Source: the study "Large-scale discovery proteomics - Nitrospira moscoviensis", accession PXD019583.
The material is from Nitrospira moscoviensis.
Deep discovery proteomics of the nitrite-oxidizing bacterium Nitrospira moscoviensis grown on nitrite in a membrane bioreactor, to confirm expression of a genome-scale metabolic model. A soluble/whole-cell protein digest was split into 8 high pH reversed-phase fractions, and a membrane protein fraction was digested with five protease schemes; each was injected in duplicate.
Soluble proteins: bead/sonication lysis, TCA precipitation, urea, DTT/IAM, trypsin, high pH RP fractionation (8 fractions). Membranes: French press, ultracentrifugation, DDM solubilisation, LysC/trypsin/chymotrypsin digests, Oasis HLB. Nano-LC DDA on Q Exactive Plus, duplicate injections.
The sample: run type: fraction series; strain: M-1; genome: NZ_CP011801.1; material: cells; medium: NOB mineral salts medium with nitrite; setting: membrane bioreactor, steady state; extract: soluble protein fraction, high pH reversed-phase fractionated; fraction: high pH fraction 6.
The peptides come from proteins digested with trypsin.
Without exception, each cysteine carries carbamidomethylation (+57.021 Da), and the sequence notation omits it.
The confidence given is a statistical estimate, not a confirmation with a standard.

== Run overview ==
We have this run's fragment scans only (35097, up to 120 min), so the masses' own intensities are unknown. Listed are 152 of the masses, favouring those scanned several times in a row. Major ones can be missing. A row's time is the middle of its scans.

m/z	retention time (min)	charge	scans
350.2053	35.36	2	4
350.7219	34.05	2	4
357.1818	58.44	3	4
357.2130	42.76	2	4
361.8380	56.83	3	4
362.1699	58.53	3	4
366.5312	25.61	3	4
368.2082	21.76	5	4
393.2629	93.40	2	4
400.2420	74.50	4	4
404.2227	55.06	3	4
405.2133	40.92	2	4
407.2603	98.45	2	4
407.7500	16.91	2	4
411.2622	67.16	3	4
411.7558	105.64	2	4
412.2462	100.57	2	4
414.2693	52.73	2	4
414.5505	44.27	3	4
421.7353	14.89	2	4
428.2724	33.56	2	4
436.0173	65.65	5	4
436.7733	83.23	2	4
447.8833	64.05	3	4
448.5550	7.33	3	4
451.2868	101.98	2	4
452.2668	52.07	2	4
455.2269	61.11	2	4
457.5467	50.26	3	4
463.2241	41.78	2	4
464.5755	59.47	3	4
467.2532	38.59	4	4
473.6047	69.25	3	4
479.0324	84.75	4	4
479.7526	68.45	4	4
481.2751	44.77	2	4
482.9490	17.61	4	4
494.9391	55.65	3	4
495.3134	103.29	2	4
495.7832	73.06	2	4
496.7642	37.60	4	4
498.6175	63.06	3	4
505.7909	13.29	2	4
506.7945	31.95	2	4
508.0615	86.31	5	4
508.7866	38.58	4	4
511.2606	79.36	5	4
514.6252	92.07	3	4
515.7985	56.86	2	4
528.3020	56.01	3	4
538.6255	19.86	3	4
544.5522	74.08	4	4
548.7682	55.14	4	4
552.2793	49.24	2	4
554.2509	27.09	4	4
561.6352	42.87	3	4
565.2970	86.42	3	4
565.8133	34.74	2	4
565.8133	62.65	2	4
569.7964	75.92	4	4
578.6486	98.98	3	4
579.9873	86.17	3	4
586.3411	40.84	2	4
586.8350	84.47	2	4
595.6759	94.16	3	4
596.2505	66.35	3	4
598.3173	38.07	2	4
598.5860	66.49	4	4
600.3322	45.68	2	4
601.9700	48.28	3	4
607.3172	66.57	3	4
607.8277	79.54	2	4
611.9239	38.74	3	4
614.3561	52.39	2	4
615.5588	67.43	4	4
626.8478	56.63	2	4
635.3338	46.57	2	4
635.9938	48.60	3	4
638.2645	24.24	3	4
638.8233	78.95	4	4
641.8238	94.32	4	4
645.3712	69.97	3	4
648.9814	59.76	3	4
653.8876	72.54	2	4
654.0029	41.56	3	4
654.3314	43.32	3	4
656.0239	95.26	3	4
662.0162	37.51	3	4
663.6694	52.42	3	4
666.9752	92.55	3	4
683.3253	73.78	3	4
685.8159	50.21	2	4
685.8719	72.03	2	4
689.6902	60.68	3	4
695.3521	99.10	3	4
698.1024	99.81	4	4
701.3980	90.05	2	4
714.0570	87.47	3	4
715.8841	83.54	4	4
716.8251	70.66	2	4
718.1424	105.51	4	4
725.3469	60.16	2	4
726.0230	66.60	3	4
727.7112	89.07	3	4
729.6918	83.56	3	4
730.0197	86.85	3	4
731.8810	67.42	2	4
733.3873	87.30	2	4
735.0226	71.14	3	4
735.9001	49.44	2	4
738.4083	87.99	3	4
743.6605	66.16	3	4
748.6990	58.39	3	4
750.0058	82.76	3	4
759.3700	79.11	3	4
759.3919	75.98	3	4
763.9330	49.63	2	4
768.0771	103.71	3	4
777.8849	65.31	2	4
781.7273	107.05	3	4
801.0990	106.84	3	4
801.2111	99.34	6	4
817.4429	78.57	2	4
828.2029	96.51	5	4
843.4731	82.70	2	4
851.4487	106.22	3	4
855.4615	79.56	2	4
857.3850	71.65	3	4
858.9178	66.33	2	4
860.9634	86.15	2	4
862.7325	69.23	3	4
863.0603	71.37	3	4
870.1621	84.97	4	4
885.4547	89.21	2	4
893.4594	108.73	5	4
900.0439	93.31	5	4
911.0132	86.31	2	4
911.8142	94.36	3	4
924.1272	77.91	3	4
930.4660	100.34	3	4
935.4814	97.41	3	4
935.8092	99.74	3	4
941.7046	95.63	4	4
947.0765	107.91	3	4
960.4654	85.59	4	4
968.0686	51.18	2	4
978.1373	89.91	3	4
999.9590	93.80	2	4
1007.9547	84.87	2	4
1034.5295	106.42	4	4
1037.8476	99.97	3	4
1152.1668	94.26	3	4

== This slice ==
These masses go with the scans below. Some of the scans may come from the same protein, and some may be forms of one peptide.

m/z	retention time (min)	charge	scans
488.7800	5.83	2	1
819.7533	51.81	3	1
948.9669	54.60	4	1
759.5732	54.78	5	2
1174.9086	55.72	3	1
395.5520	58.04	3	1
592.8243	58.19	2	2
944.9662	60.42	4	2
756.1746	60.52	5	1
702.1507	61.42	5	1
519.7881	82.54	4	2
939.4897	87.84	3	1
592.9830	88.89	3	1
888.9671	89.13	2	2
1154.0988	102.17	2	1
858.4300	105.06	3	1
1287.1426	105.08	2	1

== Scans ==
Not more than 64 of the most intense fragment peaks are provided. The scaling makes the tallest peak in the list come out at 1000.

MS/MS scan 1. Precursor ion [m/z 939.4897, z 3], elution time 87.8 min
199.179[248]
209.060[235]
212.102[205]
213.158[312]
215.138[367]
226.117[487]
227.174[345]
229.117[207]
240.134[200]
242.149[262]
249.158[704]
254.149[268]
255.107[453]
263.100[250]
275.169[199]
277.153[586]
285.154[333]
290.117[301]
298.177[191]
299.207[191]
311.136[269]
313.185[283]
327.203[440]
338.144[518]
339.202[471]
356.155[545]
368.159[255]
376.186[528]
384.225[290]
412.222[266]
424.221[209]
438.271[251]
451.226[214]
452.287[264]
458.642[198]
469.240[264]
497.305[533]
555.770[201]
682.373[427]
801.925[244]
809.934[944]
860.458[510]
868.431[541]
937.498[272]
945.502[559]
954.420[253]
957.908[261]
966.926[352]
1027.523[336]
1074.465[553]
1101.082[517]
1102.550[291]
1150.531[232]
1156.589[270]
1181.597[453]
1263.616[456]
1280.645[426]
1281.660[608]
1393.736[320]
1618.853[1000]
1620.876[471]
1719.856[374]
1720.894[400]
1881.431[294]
Peak identities: y14 = 1618.853, y14++ = 809.934, y17++ = 945.502, b4-H2O = 356.155, y7 = 868.431, y15++ = 860.458, int. PQL = 339.202, y11-NH3 = 1263.616, b3-H2O = 255.107, y10 = 1181.597, y5 = 682.373, y11 = 1280.645, y12 = 1393.736, y3 = 412.222, b5-H2O = 469.240, int. FYG = 368.159, int. PQLV = 438.271, y2 = 275.169
Top candidate: GNTTLQFYGLTPQLVEAIADRNHQK via the M+2 peak (probable)
Protein: C-methyltransferase (NITMOv2_3502, A0A0K2GGB2)

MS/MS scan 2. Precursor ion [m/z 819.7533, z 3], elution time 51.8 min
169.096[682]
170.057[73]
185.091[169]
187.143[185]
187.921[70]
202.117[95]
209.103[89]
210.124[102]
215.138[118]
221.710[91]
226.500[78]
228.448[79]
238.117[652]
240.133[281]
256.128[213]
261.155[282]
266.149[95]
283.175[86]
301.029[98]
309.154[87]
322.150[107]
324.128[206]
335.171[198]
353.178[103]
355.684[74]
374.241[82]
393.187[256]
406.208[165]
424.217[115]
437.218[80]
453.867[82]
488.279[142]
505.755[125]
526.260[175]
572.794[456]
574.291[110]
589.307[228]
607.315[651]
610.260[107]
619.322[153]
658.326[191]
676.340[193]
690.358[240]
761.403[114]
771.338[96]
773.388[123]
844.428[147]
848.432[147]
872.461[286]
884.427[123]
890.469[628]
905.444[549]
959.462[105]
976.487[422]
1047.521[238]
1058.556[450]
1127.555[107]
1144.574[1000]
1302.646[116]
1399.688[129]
Peak identities: y12 = 1144.574, int. AP = 169.096, int. APS-H2O = 238.117, b6 = 607.315, b9 = 890.469, y9 = 905.444, y12++ = 572.794, b11 = 1058.556, y10 = 976.487, b9-H2O = 872.461, y2 = 261.155, int. APA = 240.133, int. PSHA = 393.187, y6 = 690.358, y11 = 1047.521, b6-H2O = 589.307, int. APS = 256.128, a2 = 187.143, int. PS = 185.091, y5 = 619.322, y8 = 848.432, y4 = 488.279, y15 = 1399.688, b8-H2O = 773.388, b2 = 215.138, y14 = 1302.646, int. PAPSA = 424.217, y7 = 761.403, int. PSH = 322.150, y12-NH3 = 1127.555, y10-NH3 = 959.462, int. PAPS = 353.178, int. PAP = 266.149, int. HA = 209.103, y3 = 374.241
Top candidate: LTPSHAPSVPAPSAPAAGSAAMNINK (confident)
Protein: Uncharacterized protein (NITMOv2_0954, A0A0K2G8V4)

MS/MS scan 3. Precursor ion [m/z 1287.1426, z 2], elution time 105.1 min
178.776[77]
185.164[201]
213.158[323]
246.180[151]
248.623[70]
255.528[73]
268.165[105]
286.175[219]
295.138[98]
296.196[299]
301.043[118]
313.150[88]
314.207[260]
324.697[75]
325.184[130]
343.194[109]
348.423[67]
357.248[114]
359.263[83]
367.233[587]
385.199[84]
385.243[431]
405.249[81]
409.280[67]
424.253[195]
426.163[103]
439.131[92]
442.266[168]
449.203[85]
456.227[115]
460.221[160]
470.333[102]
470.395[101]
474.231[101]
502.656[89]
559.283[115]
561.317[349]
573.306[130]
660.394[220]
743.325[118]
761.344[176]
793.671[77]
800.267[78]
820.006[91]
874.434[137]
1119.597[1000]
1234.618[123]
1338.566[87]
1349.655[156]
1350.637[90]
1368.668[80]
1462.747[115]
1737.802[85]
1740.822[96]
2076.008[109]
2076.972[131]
Peak identities: y10 = 1119.597, b4-H2O = 367.233, b4 = 385.243, y5 = 561.317, b2 = 213.158, b3-H2O = 296.196, b3 = 314.207, y6 = 660.394, int. ITA = 286.175, a2 = 185.164, y12 = 1349.655, y2 = 246.180, y11 = 1234.618, y13 = 1462.747, int. PNTFV = 559.283, a4 = 357.248, int. TAIG = 343.194, int. ITA-H2O = 268.165, int. FYD = 426.163, int. PNT-H2O = 295.138, y15 = 1740.822, int. PNT = 313.150, int. FVSD = 449.203, y3 = 359.263
Top candidate: VITAIGMFYDLDDPNTFVSDIVK (confident)
Protein: C-methyltransferase (NITMOv2_3502, A0A0K2GGB2)

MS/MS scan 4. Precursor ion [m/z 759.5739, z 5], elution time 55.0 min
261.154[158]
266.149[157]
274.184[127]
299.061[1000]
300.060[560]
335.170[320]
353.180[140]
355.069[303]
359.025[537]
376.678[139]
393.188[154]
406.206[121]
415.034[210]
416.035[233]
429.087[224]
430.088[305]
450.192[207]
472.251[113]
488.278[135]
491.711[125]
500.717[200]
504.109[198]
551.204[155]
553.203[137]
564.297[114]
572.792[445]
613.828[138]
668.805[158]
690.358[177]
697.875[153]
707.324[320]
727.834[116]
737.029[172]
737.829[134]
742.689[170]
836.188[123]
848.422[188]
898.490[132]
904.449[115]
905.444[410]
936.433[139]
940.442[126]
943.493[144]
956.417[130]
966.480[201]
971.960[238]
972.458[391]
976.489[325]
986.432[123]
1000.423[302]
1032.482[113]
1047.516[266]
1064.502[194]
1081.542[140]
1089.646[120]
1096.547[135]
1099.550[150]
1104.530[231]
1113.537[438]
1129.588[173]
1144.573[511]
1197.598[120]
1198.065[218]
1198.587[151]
Peak identities: y12 = 1144.573, y12++ = 572.792, b23++ = 1113.537, y9 = 905.444, b20++ iso1 = 972.458, y10 = 976.489, b10 = 1000.423, y11 = 1047.516, b20++ = 971.960, b23-H2O++ = 1104.530, b9++ = 450.192, b10++ = 500.717, y8 = 848.422, y6 = 690.358, b23+++ = 742.689, y2 = 261.154, b14++ = 668.805, int. PPA = 266.149, int. PSHA = 393.188, y13-NH3 = 1198.587, int. PAPS = 353.180, b19++ = 936.433, b8++ = 376.678, y4 = 488.278, b10-H2O++ = 491.711, b25++ = 1197.598
Top candidate: DRSHAAGGM(ox)TPPAALTPSHAPSVPAPSAPAAGSAAMNINK via the M+1 peak (probable)
Protein: Uncharacterized protein (NITMOv2_0954, A0A0K2G8V4)

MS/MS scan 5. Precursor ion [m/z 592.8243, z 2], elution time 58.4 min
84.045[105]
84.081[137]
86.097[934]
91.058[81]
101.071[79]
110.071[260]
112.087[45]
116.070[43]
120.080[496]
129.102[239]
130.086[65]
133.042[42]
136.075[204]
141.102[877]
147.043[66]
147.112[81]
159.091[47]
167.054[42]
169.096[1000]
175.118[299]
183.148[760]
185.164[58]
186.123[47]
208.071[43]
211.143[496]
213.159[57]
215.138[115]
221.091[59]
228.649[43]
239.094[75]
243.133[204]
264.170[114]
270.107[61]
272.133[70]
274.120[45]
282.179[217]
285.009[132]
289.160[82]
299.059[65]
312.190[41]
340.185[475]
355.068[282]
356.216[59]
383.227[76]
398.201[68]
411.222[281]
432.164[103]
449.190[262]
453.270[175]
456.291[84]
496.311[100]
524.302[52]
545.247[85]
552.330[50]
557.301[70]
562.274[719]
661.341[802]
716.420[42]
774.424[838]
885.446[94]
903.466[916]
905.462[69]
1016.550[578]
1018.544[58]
Peak identities: b2 = 169.096, immonium L/I = 86.097, y7 = 903.466, a2 = 141.102, y6 = 774.424, y5 = 661.341, int. PL-CO = 183.148, y4 = 562.274, y8 = 1016.550, int. PL = 211.143, int. PLE = 340.185, y1 = 175.118, b4 = 411.222, y3 = 449.190, b3 = 282.179, int. LE = 243.133, int. PLEL = 453.270, int. LE-CO = 215.138, b3-H2O = 264.170, immonium E-H2O = 84.045, y3-NH3 = 432.164, a5 = 496.311, y4-NH3 = 545.247, y2 = 289.160, a4 = 383.227, y9++ = 557.301, y2-NH3 = 272.133, int. LEL = 356.216, int. LV-CO = 185.164, int. LV = 213.159, b5 = 524.302, immonium R-NH3 = 112.087, int. LC = 274.120, immonium C(cam) = 133.042
Top candidate: APLELVLCNR (confident)
Protein: C-methyltransferase (NITMOv2_3502, A0A0K2GGB2)

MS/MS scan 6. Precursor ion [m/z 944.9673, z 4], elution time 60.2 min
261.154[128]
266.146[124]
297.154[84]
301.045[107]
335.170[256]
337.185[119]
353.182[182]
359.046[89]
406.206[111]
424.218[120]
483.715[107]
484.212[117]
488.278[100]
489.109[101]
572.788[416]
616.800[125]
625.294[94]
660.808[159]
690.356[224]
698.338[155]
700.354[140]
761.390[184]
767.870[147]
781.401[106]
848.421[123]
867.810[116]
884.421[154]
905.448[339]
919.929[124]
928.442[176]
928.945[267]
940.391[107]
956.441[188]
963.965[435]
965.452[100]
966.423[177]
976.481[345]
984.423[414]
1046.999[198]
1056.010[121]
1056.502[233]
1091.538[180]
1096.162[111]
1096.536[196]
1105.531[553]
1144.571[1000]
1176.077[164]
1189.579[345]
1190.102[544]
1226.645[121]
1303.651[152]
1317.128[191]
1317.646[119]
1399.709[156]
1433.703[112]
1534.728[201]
Compared with scan 2, this peptide measures about 1319.60 Da heavier. Shared peaks include that scan's y6, y7, y8, y9, y10, y12, y12++ and y15. Moved by the same mass: scan 2's b2 to 1534.728 (b16 here).
Peak identities: y12 = 1144.571, b23++ = 1105.531, b20++ = 963.965, y12++ = 572.788, b10 = 984.423, b25++ = 1189.579, y10 = 976.481, y9 = 905.448, b19++ iso1 = 928.945, y6 = 690.356, b16 = 1534.728, b22-H2O++ = 1046.999, b23-H2O++ = 1096.536, b28++ = 1317.128, y7 = 761.390, int. PAPS = 353.182, b10-H2O = 966.423, b19++ = 928.442, b14++ = 660.808, y15 = 1399.709, b16++ = 767.870, y15++ = 700.354, y2 = 261.154, b19-NH3++ = 919.929, int. PPA = 266.146, y8 = 848.421, b22++ = 1056.010, int. PAPSA = 424.218, int. PPAA = 337.185, b10-NH3++ = 484.212, b15 = 1433.703, b10-H2O++ = 483.715, y4 = 488.278, b13++ = 625.294, int. PAAG = 297.154
Top candidate: DRSHAAGGMTPPAALTPSHAPSVPAPSAPAAGSAAMNINK (probable)
Protein: Uncharacterized protein (NITMOv2_0954, A0A0K2G8V4)

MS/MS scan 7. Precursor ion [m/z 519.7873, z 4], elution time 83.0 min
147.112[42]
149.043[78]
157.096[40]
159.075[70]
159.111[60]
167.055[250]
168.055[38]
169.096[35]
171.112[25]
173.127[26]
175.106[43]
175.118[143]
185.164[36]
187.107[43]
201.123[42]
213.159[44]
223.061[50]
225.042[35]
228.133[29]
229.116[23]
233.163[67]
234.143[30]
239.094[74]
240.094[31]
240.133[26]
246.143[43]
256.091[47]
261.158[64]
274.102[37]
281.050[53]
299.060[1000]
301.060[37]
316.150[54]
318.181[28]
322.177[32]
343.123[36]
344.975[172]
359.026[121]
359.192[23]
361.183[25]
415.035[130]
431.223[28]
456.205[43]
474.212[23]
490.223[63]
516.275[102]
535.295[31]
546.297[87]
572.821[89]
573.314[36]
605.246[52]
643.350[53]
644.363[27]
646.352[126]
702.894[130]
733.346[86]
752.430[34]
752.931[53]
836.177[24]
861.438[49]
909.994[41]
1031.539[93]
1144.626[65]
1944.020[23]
Peak identities: y1 = 175.118, y12++ = 702.894, y11++ = 646.352, y9++ = 516.275, y9 = 1031.539, y10++ = 572.821, y6 = 733.346, y10 = 1144.626, y4 = 490.223, a2 = 159.111, int. SDL = 316.150, y13++ iso1 = 752.931, y5 = 605.246, y7 = 861.438, int. ASD-H2O = 256.091, b2 = 187.107, y16++ = 909.994, int. ASD = 274.102, b2-H2O = 169.096, y13++ = 752.430, y7++ = 431.223, int. FLG = 318.181, b3-H2O = 240.133, y3 = 361.183
Top candidate: VSASDLVLFLGLKKDEADR (confident)
Protein: Uncharacterized protein (NITMOv2_0954, A0A0K2G8V4)

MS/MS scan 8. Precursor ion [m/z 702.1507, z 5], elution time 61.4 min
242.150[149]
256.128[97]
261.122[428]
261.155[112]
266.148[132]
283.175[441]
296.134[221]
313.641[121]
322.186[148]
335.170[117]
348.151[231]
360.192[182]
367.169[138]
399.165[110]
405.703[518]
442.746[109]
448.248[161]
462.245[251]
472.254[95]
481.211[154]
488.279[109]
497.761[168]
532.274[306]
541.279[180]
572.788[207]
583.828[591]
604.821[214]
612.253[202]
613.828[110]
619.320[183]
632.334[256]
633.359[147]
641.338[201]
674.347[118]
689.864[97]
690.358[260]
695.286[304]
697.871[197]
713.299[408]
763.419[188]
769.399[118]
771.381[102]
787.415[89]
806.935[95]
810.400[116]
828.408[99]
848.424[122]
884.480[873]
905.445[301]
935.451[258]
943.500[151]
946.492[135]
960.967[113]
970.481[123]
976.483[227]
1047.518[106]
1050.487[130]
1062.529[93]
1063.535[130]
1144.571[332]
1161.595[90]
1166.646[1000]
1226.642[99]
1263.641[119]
Peak identities: b8 = 713.299, y12 = 1144.571, b8-H2O = 695.286, y9 = 905.445, y6 = 690.358, b8-H2O++ = 348.151, y10 = 976.483, b3 = 296.134, y12++ = 572.788, b7 = 612.253, y5 = 619.320, b6 = 481.211, b4 = 367.169, int. PPA = 266.148, y8 = 848.424, b21-H2O++ = 960.967, y2 = 261.155, y4 = 488.279, y11 = 1047.518, int. APS = 256.128
Top candidate: SHAAGGMTPPAALTPSHAPSVPAPSAPAAGSAAMNINK via the M+1 peak (probable)
Protein: Uncharacterized protein (NITMOv2_0954, A0A0K2G8V4)

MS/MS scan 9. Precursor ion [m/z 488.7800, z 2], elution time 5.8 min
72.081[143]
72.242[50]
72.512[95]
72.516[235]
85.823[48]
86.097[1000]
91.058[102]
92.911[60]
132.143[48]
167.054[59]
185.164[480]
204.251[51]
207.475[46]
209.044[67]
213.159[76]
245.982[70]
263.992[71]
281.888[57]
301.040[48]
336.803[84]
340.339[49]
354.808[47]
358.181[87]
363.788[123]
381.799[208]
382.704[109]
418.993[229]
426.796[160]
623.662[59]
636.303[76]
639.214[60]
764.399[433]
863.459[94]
Peak identities: immonium L/I = 86.097, a2 = 185.164, y6 = 764.399, immonium V = 72.081, y6++ = 382.704, y7 = 863.459, int. SNR = 358.181, b2 = 213.159
Top candidate: IVSNRPYK (probable)
Protein: Uncharacterized protein (NITMOv2_0954, A0A0K2G8V4)

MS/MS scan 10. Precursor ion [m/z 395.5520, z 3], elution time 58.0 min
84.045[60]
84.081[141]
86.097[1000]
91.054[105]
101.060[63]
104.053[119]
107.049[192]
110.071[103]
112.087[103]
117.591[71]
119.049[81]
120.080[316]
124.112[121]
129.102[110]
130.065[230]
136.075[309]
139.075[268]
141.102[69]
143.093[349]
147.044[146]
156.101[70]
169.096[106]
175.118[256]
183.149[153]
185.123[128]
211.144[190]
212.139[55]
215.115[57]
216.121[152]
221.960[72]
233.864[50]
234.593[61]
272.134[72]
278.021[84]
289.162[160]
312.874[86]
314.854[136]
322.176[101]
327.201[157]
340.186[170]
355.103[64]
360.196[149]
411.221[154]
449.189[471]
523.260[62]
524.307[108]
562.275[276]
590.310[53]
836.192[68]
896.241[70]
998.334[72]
The same neutral mass as scan 5, in a different charge state and at about the same time. Shared peaks include scan 5's b2, b4, b5, y1, y2, y3 and y4.
Peak identities: immonium L/I = 86.097, y3 = 449.189, y4 = 562.275, y1 = 175.118, int. PLE = 340.186, y2 = 289.162, b4 = 411.221, b5 = 524.307, b2 = 169.096, immonium R-NH3 = 112.087, int. PLE-H2O = 322.176, y2-NH3 = 272.134, a2 = 141.102, immonium E-H2O = 84.045
Top candidate: APLELVLCNR (confident)
Protein: C-methyltransferase (NITMOv2_3502, A0A0K2GGB2)

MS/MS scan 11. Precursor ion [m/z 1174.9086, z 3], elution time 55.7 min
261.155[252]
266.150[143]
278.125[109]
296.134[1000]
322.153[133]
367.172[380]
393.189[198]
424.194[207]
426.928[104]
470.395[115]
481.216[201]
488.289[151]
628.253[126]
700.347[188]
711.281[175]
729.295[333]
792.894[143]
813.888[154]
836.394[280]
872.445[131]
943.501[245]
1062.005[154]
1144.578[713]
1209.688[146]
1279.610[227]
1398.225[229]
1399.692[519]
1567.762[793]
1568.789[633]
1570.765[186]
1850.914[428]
Peak identities: b3 = 296.134, y17 = 1567.762, y12 = 1144.578, y15 = 1399.692, y20 = 1850.914, b4 = 367.172, b8 = 729.295, b18++ = 836.394, y2 = 261.155, b14 = 1279.610, b5 = 424.194, b6 = 481.216, int. PSHA = 393.189, y15++ = 700.347, b8-H2O = 711.281, b23++ = 1062.005, y4 = 488.289, int. PPA = 266.150, b7 = 628.253, b3-H2O = 278.125
Top candidate: SHAAGGM(ox)TPPAALTPSHAPSVPAPSAPAAGSAAMNINK via the M+1 peak (probable)
Protein: Uncharacterized protein (NITMOv2_0954, A0A0K2G8V4)

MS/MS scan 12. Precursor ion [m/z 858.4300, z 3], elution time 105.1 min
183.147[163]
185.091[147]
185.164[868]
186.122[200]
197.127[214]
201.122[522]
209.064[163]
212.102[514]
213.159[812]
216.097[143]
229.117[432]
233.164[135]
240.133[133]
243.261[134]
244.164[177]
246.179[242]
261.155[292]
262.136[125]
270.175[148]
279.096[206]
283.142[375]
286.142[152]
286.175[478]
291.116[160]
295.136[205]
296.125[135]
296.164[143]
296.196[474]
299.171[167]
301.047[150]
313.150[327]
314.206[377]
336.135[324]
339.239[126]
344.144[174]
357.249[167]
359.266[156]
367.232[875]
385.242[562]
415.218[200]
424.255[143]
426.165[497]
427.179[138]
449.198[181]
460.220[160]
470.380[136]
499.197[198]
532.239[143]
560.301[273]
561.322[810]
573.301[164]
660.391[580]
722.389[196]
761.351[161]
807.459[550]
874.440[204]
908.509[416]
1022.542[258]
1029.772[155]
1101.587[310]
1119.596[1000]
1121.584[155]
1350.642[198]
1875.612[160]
Same neutral mass as scan 3, at another charge and at about the same time. Shared peaks include that scan's b2, b3, b4, y2, y3, y5, y6 and y10.
Peak identities: y10 = 1119.596, b4-H2O = 367.232, a2 = 185.164, b2 = 213.159, y5 = 561.322, y6 = 660.391, b4 = 385.242, y7 = 807.459, int. DL-CO = 201.122, int. PN = 212.102, int. FYD = 426.165, int. ITA = 286.175, b3-H2O = 296.196, int. DL = 229.117, y8 = 908.509, b3 = 314.206, int. PNT = 313.150, int. GMF = 336.135, y10-H2O = 1101.587, y10++ = 560.301, y9 = 1022.542, y2 = 246.179, int. YD = 279.096, int. PNT-H2O = 295.136, int. VSDI = 415.218, int. GMFY = 499.197, int. FVSD = 449.198, int. DLD = 344.144, a4 = 357.249, int. PNTF = 460.220, y3 = 359.266, int. NT = 216.097
Top candidate: VITAIGMFYDLDDPNTFVSDIVK (confident)
Protein: C-methyltransferase (NITMOv2_3502, A0A0K2GGB2)

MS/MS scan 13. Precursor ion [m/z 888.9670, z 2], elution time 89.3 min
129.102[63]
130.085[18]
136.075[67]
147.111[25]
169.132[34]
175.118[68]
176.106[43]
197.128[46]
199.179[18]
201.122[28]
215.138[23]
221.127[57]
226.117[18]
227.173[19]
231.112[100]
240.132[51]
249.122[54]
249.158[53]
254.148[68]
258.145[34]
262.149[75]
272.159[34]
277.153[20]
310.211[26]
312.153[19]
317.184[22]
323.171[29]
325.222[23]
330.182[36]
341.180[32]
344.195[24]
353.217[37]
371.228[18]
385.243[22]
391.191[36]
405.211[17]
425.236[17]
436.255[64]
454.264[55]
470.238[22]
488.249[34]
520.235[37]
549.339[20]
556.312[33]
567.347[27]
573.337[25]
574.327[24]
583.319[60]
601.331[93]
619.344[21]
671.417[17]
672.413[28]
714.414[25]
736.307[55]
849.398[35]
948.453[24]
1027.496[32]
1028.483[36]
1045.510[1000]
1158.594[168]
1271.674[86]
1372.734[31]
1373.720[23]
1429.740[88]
Peak identities: y9 = 1045.510, y10 = 1158.594, b2-H2O = 231.112, b6-H2O = 601.331, y13 = 1429.740, y11 = 1271.674, y2 = 262.149, int. GTL-H2O = 254.148, y1 = 175.118, a2 = 221.127, y6 = 736.307, b2 = 249.122, int. TVG-H2O = 240.132, int. PV = 197.128, y4 = 520.235, b3-H2O = 330.182, y9-NH3 = 1028.483, y3 = 391.191, y7 = 849.398, int. GTL = 272.159, int. TVG = 258.145, b5-H2O = 488.249, int. PV-CO = 169.132, y9-H2O = 1027.496, y12 = 1372.734, int. TV = 201.122, int. IPV = 310.211, b7-H2O = 714.414, y8 = 948.453, int. TL = 215.138, int. GTLI = 385.243, b6 = 619.344, int. LI = 227.173, int. VGTL = 371.228, int. LI-CO = 199.179, b4 = 405.211
Top candidate: FTVGTLIPVISEEESR (confident)
Protein: C-methyltransferase (NITMOv2_3502, A0A0K2GGB2)

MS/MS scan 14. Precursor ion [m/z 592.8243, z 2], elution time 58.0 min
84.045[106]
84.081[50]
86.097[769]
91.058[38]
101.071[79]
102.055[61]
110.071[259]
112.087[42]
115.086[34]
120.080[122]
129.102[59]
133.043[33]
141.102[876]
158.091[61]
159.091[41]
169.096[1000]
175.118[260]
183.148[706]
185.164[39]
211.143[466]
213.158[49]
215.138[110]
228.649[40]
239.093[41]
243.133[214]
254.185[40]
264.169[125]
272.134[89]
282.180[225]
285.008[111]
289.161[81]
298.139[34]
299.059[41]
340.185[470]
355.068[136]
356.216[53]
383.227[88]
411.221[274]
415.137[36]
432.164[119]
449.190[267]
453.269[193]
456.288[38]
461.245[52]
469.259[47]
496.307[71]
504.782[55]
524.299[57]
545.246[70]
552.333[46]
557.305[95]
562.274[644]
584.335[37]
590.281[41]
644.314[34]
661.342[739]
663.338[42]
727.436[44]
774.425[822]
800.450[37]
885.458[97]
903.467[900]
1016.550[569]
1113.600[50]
Same precursor as scan 5 and at about the same time. Recurring here: scan 5's y2, y3, y4, y5, y6, y7, y8 and y9++.
Peak identities: b2 = 169.096, y7 = 903.467, a2 = 141.102, y6 = 774.425, immonium L/I = 86.097, y5 = 661.342, int. PL-CO = 183.148, y4 = 562.274, y8 = 1016.550, int. PLE = 340.185, int. PL = 211.143, b4 = 411.221, y3 = 449.190, y1 = 175.118, b3 = 282.180, int. LE = 243.133, int. PLEL = 453.269, b3-H2O = 264.169, y3-NH3 = 432.164, int. LE-CO = 215.138, immonium E-H2O = 84.045, y7-H2O = 885.458, y9++ = 557.305, y2-NH3 = 272.134, a4 = 383.227, y2 = 289.161, y4-NH3 = 545.246, y1-NH3 = 158.091, immonium E = 102.055, int. LEL = 356.216, y9 = 1113.600, int. LV = 213.158, int. PLELV = 552.333, immonium R-NH3 = 112.087, a3 = 254.185, int. LV-CO = 185.164, y5-NH3 = 644.314, immonium C(cam) = 133.043
Top candidate: APLELVLCNR (confident)
Protein: C-methyltransferase (NITMOv2_3502, A0A0K2GGB2)

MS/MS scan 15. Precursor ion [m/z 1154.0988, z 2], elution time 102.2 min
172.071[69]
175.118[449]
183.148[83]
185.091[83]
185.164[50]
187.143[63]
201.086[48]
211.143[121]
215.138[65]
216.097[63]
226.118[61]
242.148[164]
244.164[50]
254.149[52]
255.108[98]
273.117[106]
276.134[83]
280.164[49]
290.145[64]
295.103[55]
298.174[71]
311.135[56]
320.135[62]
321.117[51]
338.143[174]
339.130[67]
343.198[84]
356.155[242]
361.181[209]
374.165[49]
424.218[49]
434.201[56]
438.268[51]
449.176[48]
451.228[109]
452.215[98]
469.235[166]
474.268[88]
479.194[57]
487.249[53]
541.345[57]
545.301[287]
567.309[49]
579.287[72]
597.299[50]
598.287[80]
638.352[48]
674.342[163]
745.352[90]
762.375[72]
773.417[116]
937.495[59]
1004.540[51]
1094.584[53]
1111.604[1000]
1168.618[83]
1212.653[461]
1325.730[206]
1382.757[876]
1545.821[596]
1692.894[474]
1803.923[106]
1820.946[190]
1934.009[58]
Peak identities: y10 = 1111.604, y13 = 1382.757, y14 = 1545.821, y15 = 1692.894, y11 = 1212.653, y1 = 175.118, y5 = 545.301, b4-H2O = 356.155, y3 = 361.181, y12 = 1325.730, y16 = 1820.946, b5-H2O = 469.235, int. LQ = 242.148, y6 = 674.342, y7 = 773.417, y16-NH3 = 1803.923, b3 = 273.117, b3-H2O = 255.108, b7-NH3 = 745.352, y4 = 474.268, int. TLQ = 343.198, int. QF = 276.134, b7 = 762.375, b2 = 172.071, int. TL = 215.138, y2 = 290.145, int. TL-CO = 187.143, int. NT = 216.097, int. PQ = 226.118, int. FY = 311.135, y10-NH3 = 1094.584, b5 = 487.249, int. PQLV = 438.268, b6-H2O = 597.299, int. PQLVE = 567.309, b4 = 374.165, int. PQLVEA = 638.352, int. EA = 201.086
Top candidate: GNTTLQFYGLTPQLVEAIADR (confident)
Protein: C-methyltransferase (NITMOv2_3502, A0A0K2GGB2)

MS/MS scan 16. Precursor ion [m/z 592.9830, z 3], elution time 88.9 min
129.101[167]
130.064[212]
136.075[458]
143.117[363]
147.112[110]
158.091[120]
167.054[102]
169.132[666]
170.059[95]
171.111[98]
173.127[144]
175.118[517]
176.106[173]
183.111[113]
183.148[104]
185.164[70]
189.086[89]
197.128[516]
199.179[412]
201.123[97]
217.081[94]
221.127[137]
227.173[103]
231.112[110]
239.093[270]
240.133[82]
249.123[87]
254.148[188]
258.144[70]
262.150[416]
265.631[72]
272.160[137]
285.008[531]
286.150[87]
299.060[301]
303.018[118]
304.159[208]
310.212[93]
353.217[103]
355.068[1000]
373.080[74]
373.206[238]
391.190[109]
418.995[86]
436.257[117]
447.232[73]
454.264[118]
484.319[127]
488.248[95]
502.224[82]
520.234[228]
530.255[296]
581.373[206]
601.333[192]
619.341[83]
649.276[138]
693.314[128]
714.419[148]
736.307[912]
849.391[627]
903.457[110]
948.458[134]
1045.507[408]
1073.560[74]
The same neutral mass as scan 13, in a different charge state and at about the same time. Shared peaks include that scan's y1, y2, y3, y4, y6, y7, y8 and y9.
Peak identities: y6 = 736.307, y7 = 849.391, y1 = 175.118, y2 = 262.150, y9 = 1045.507, y4 = 520.234, b6-H2O = 601.333, int. GTL-H2O = 254.148, b7-H2O = 714.419, y5 = 649.276, a2 = 221.127, int. GTL = 272.160, y8 = 948.458, y1-NH3 = 158.091, b2-H2O = 231.112, y3 = 391.190, b5-H2O = 488.248, int. IPV = 310.212, b2 = 249.123, b6 = 619.341, y4-H2O = 502.224, int. TVG-H2O = 240.133, int. TVG = 258.144
Top candidate: FTVGTLIPVISEEESR (confident)
Protein: C-methyltransferase (NITMOv2_3502, A0A0K2GGB2)

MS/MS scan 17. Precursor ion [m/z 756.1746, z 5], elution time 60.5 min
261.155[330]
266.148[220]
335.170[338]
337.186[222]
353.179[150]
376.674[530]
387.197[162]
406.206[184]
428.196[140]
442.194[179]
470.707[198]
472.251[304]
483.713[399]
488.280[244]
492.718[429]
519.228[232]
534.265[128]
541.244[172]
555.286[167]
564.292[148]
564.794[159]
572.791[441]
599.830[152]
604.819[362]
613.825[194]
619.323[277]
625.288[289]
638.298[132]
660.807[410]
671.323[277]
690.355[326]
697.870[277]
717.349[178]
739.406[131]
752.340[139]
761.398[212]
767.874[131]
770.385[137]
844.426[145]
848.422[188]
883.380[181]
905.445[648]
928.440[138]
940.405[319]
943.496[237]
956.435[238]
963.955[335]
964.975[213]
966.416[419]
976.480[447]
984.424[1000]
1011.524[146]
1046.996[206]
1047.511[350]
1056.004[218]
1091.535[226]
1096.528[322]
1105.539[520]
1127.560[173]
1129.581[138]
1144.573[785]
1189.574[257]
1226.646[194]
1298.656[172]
The same neutral mass as scan 6, at another charge and at about the same time. Recurring here: that scan's y4, y6, y7, y8, y9, y10, y12 and y12++.
Peak identities: b10 = 984.424, y12 = 1144.573, y9 = 905.445, b8++ = 376.674, b23++ = 1105.539, y10 = 976.480, y12++ = 572.791, b10++ = 492.718, b10-H2O = 966.416, b14++ = 660.807, b10-H2O++ = 483.713, y11 = 1047.511, b20++ = 963.955, y2 = 261.155, y6 = 690.355, b23-H2O++ = 1096.528, b13++ = 625.288, y5 = 619.323, b25++ = 1189.574, y4 = 488.280, a10 = 956.435, int. PPAA = 337.186, int. PPA = 266.148, b22++ = 1056.004, y7 = 761.398, b22-H2O++ = 1046.996, y8 = 848.422, b9 = 883.380, b9++ = 442.194, b15++ = 717.349, b11++ = 541.244, int. PAPS = 353.179, b8 = 752.340, b19++ = 928.440, b6 = 638.298, b16++ = 767.874
Top candidate: DRSHAAGGMTPPAALTPSHAPSVPAPSAPAAGSAAMNINK (confident)
Protein: Uncharacterized protein (NITMOv2_0954, A0A0K2G8V4)

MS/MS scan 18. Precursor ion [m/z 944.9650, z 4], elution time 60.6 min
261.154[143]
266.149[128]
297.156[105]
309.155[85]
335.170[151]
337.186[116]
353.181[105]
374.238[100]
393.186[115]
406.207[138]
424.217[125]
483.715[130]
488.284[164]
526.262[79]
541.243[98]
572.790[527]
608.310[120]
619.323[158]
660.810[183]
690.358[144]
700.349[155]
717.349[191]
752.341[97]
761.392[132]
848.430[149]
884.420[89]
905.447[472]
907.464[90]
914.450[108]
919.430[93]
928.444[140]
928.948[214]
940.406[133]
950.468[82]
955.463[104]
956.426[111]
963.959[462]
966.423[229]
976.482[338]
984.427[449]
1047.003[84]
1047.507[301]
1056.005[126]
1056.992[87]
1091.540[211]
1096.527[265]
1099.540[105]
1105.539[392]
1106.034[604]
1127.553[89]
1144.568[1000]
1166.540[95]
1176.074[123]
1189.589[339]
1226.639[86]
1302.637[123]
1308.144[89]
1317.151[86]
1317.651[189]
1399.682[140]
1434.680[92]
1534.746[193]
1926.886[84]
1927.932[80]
The same neutral mass as scan 17, at another charge and at about the same time. Shared peaks include scan 17's y6, y7, y8, y9, y10, y11, y12 and y12++.
Peak identities: y12 = 1144.568, b23++ iso1 = 1106.034, y12++ = 572.790, y9 = 905.447, b20++ = 963.959, b10 = 984.427, b23++ = 1105.539, b25++ = 1189.589, y10 = 976.482, y11 = 1047.507, b23-H2O++ = 1096.527, b10-H2O = 966.423, b19++ iso1 = 928.948, b16 = 1534.746, b15++ = 717.349, b28++ iso1 = 1317.651, b14++ = 660.810, y4 = 488.284, y5 = 619.323, y15++ = 700.349, y8 = 848.430, y6 = 690.358, y2 = 261.154, b19++ = 928.444, y15 = 1399.682, y7 = 761.392, b10-H2O++ = 483.715, int. PPA = 266.149, b22++ = 1056.005, int. PAPSA = 424.217, y14 = 1302.637, y13++ = 608.310, int. PPAA = 337.186, int. PSHA = 393.186, a10 = 956.426, int. PAPS = 353.181, int. PAAG = 297.156, b20-NH3++ = 955.463, y3 = 374.238, b11++ = 541.243, b8 = 752.341, b19-H2O++ = 919.430, y12-NH3 = 1127.553, b28-H2O++ = 1308.144, b28++ = 1317.151, b22-H2O++ = 1047.003, b20 = 1926.886
Top candidate: DRSHAAGGMTPPAALTPSHAPSVPAPSAPAAGSAAMNINK (confident)
Protein: Uncharacterized protein (NITMOv2_0954, A0A0K2G8V4)

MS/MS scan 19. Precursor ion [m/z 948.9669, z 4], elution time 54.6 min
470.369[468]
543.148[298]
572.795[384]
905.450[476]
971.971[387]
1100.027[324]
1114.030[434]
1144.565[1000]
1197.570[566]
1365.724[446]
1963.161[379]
Relative to scan 6, this peptide measures about 16.00 Da heavier. Recurring here: scan 6's y9, y12 and y12++. Shifted by that mass, divided by the ion's charge: scan 6's b20++ to 971.971, b25++ to 1197.570.
Peak identities: y12 = 1144.565, b25++ = 1197.570, y9 = 905.450, b20++ = 971.971, y12++ = 572.795
Top candidate: DRSHAAGGM(ox)TPPAALTPSHAPSVPAPSAPAAGSAAMNINK (possible)
Protein: Uncharacterized protein (NITMOv2_0954, A0A0K2G8V4), if the peptide is right

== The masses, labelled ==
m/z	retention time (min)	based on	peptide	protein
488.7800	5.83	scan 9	IVSNRPYK	Uncharacterized protein (A0A0K2G8V4)
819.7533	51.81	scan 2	LTPSHAPSVPAPSAPAAGSAAMNINK	Uncharacterized protein (A0A0K2G8V4)
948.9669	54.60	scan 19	DRSHAAGGM(ox)TPPAALTPSHAPSVPAPSAPAAGSAAMNINK (uncertain)	Uncharacterized protein (A0A0K2G8V4), if the peptide is right
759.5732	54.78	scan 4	DRSHAAGGM(ox)TPPAALTPSHAPSVPAPSAPAAGSAAMNINK via the M+1 peak	Uncharacterized protein (A0A0K2G8V4)
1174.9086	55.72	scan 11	SHAAGGM(ox)TPPAALTPSHAPSVPAPSAPAAGSAAMNINK via the M+1 peak	Uncharacterized protein (A0A0K2G8V4)
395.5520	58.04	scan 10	APLELVLCNR	C-methyltransferase (A0A0K2GGB2)
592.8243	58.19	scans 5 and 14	APLELVLCNR	C-methyltransferase (A0A0K2GGB2)
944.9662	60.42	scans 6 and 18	DRSHAAGGMTPPAALTPSHAPSVPAPSAPAAGSAAMNINK	Uncharacterized protein (A0A0K2G8V4)
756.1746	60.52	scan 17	DRSHAAGGMTPPAALTPSHAPSVPAPSAPAAGSAAMNINK	Uncharacterized protein (A0A0K2G8V4)
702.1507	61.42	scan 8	SHAAGGMTPPAALTPSHAPSVPAPSAPAAGSAAMNINK via the M+1 peak	Uncharacterized protein (A0A0K2G8V4)
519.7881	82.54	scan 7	VSASDLVLFLGLKKDEADR	Uncharacterized protein (A0A0K2G8V4)
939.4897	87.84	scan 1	GNTTLQFYGLTPQLVEAIADRNHQK via the M+2 peak	C-methyltransferase (A0A0K2GGB2)
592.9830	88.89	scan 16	FTVGTLIPVISEEESR	C-methyltransferase (A0A0K2GGB2)
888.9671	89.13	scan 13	FTVGTLIPVISEEESR	C-methyltransferase (A0A0K2GGB2)
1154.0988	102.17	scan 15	GNTTLQFYGLTPQLVEAIADR	C-methyltransferase (A0A0K2GGB2)
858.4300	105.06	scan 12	VITAIGMFYDLDDPNTFVSDIVK	C-methyltransferase (A0A0K2GGB2)
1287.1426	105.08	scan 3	VITAIGMFYDLDDPNTFVSDIVK	C-methyltransferase (A0A0K2GGB2)

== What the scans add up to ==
- Scans 1, 3, 5, 10, 12, 13, 14, 15 and 16: 5 peptides of C-methyltransferase (NITMOv2_3502, A0A0K2GGB2). These scans cover residues 46-55, 173-195, 338-362 and 366-381 of its 425 residues.
- Scans 2, 4, 6, 7, 8, 9, 11, 17 and 18: 5 peptides of Uncharacterized protein (NITMOv2_0954, A0A0K2G8V4). These scans cover residues 136-202 of its 229 residues. Scan 19 may belong here too.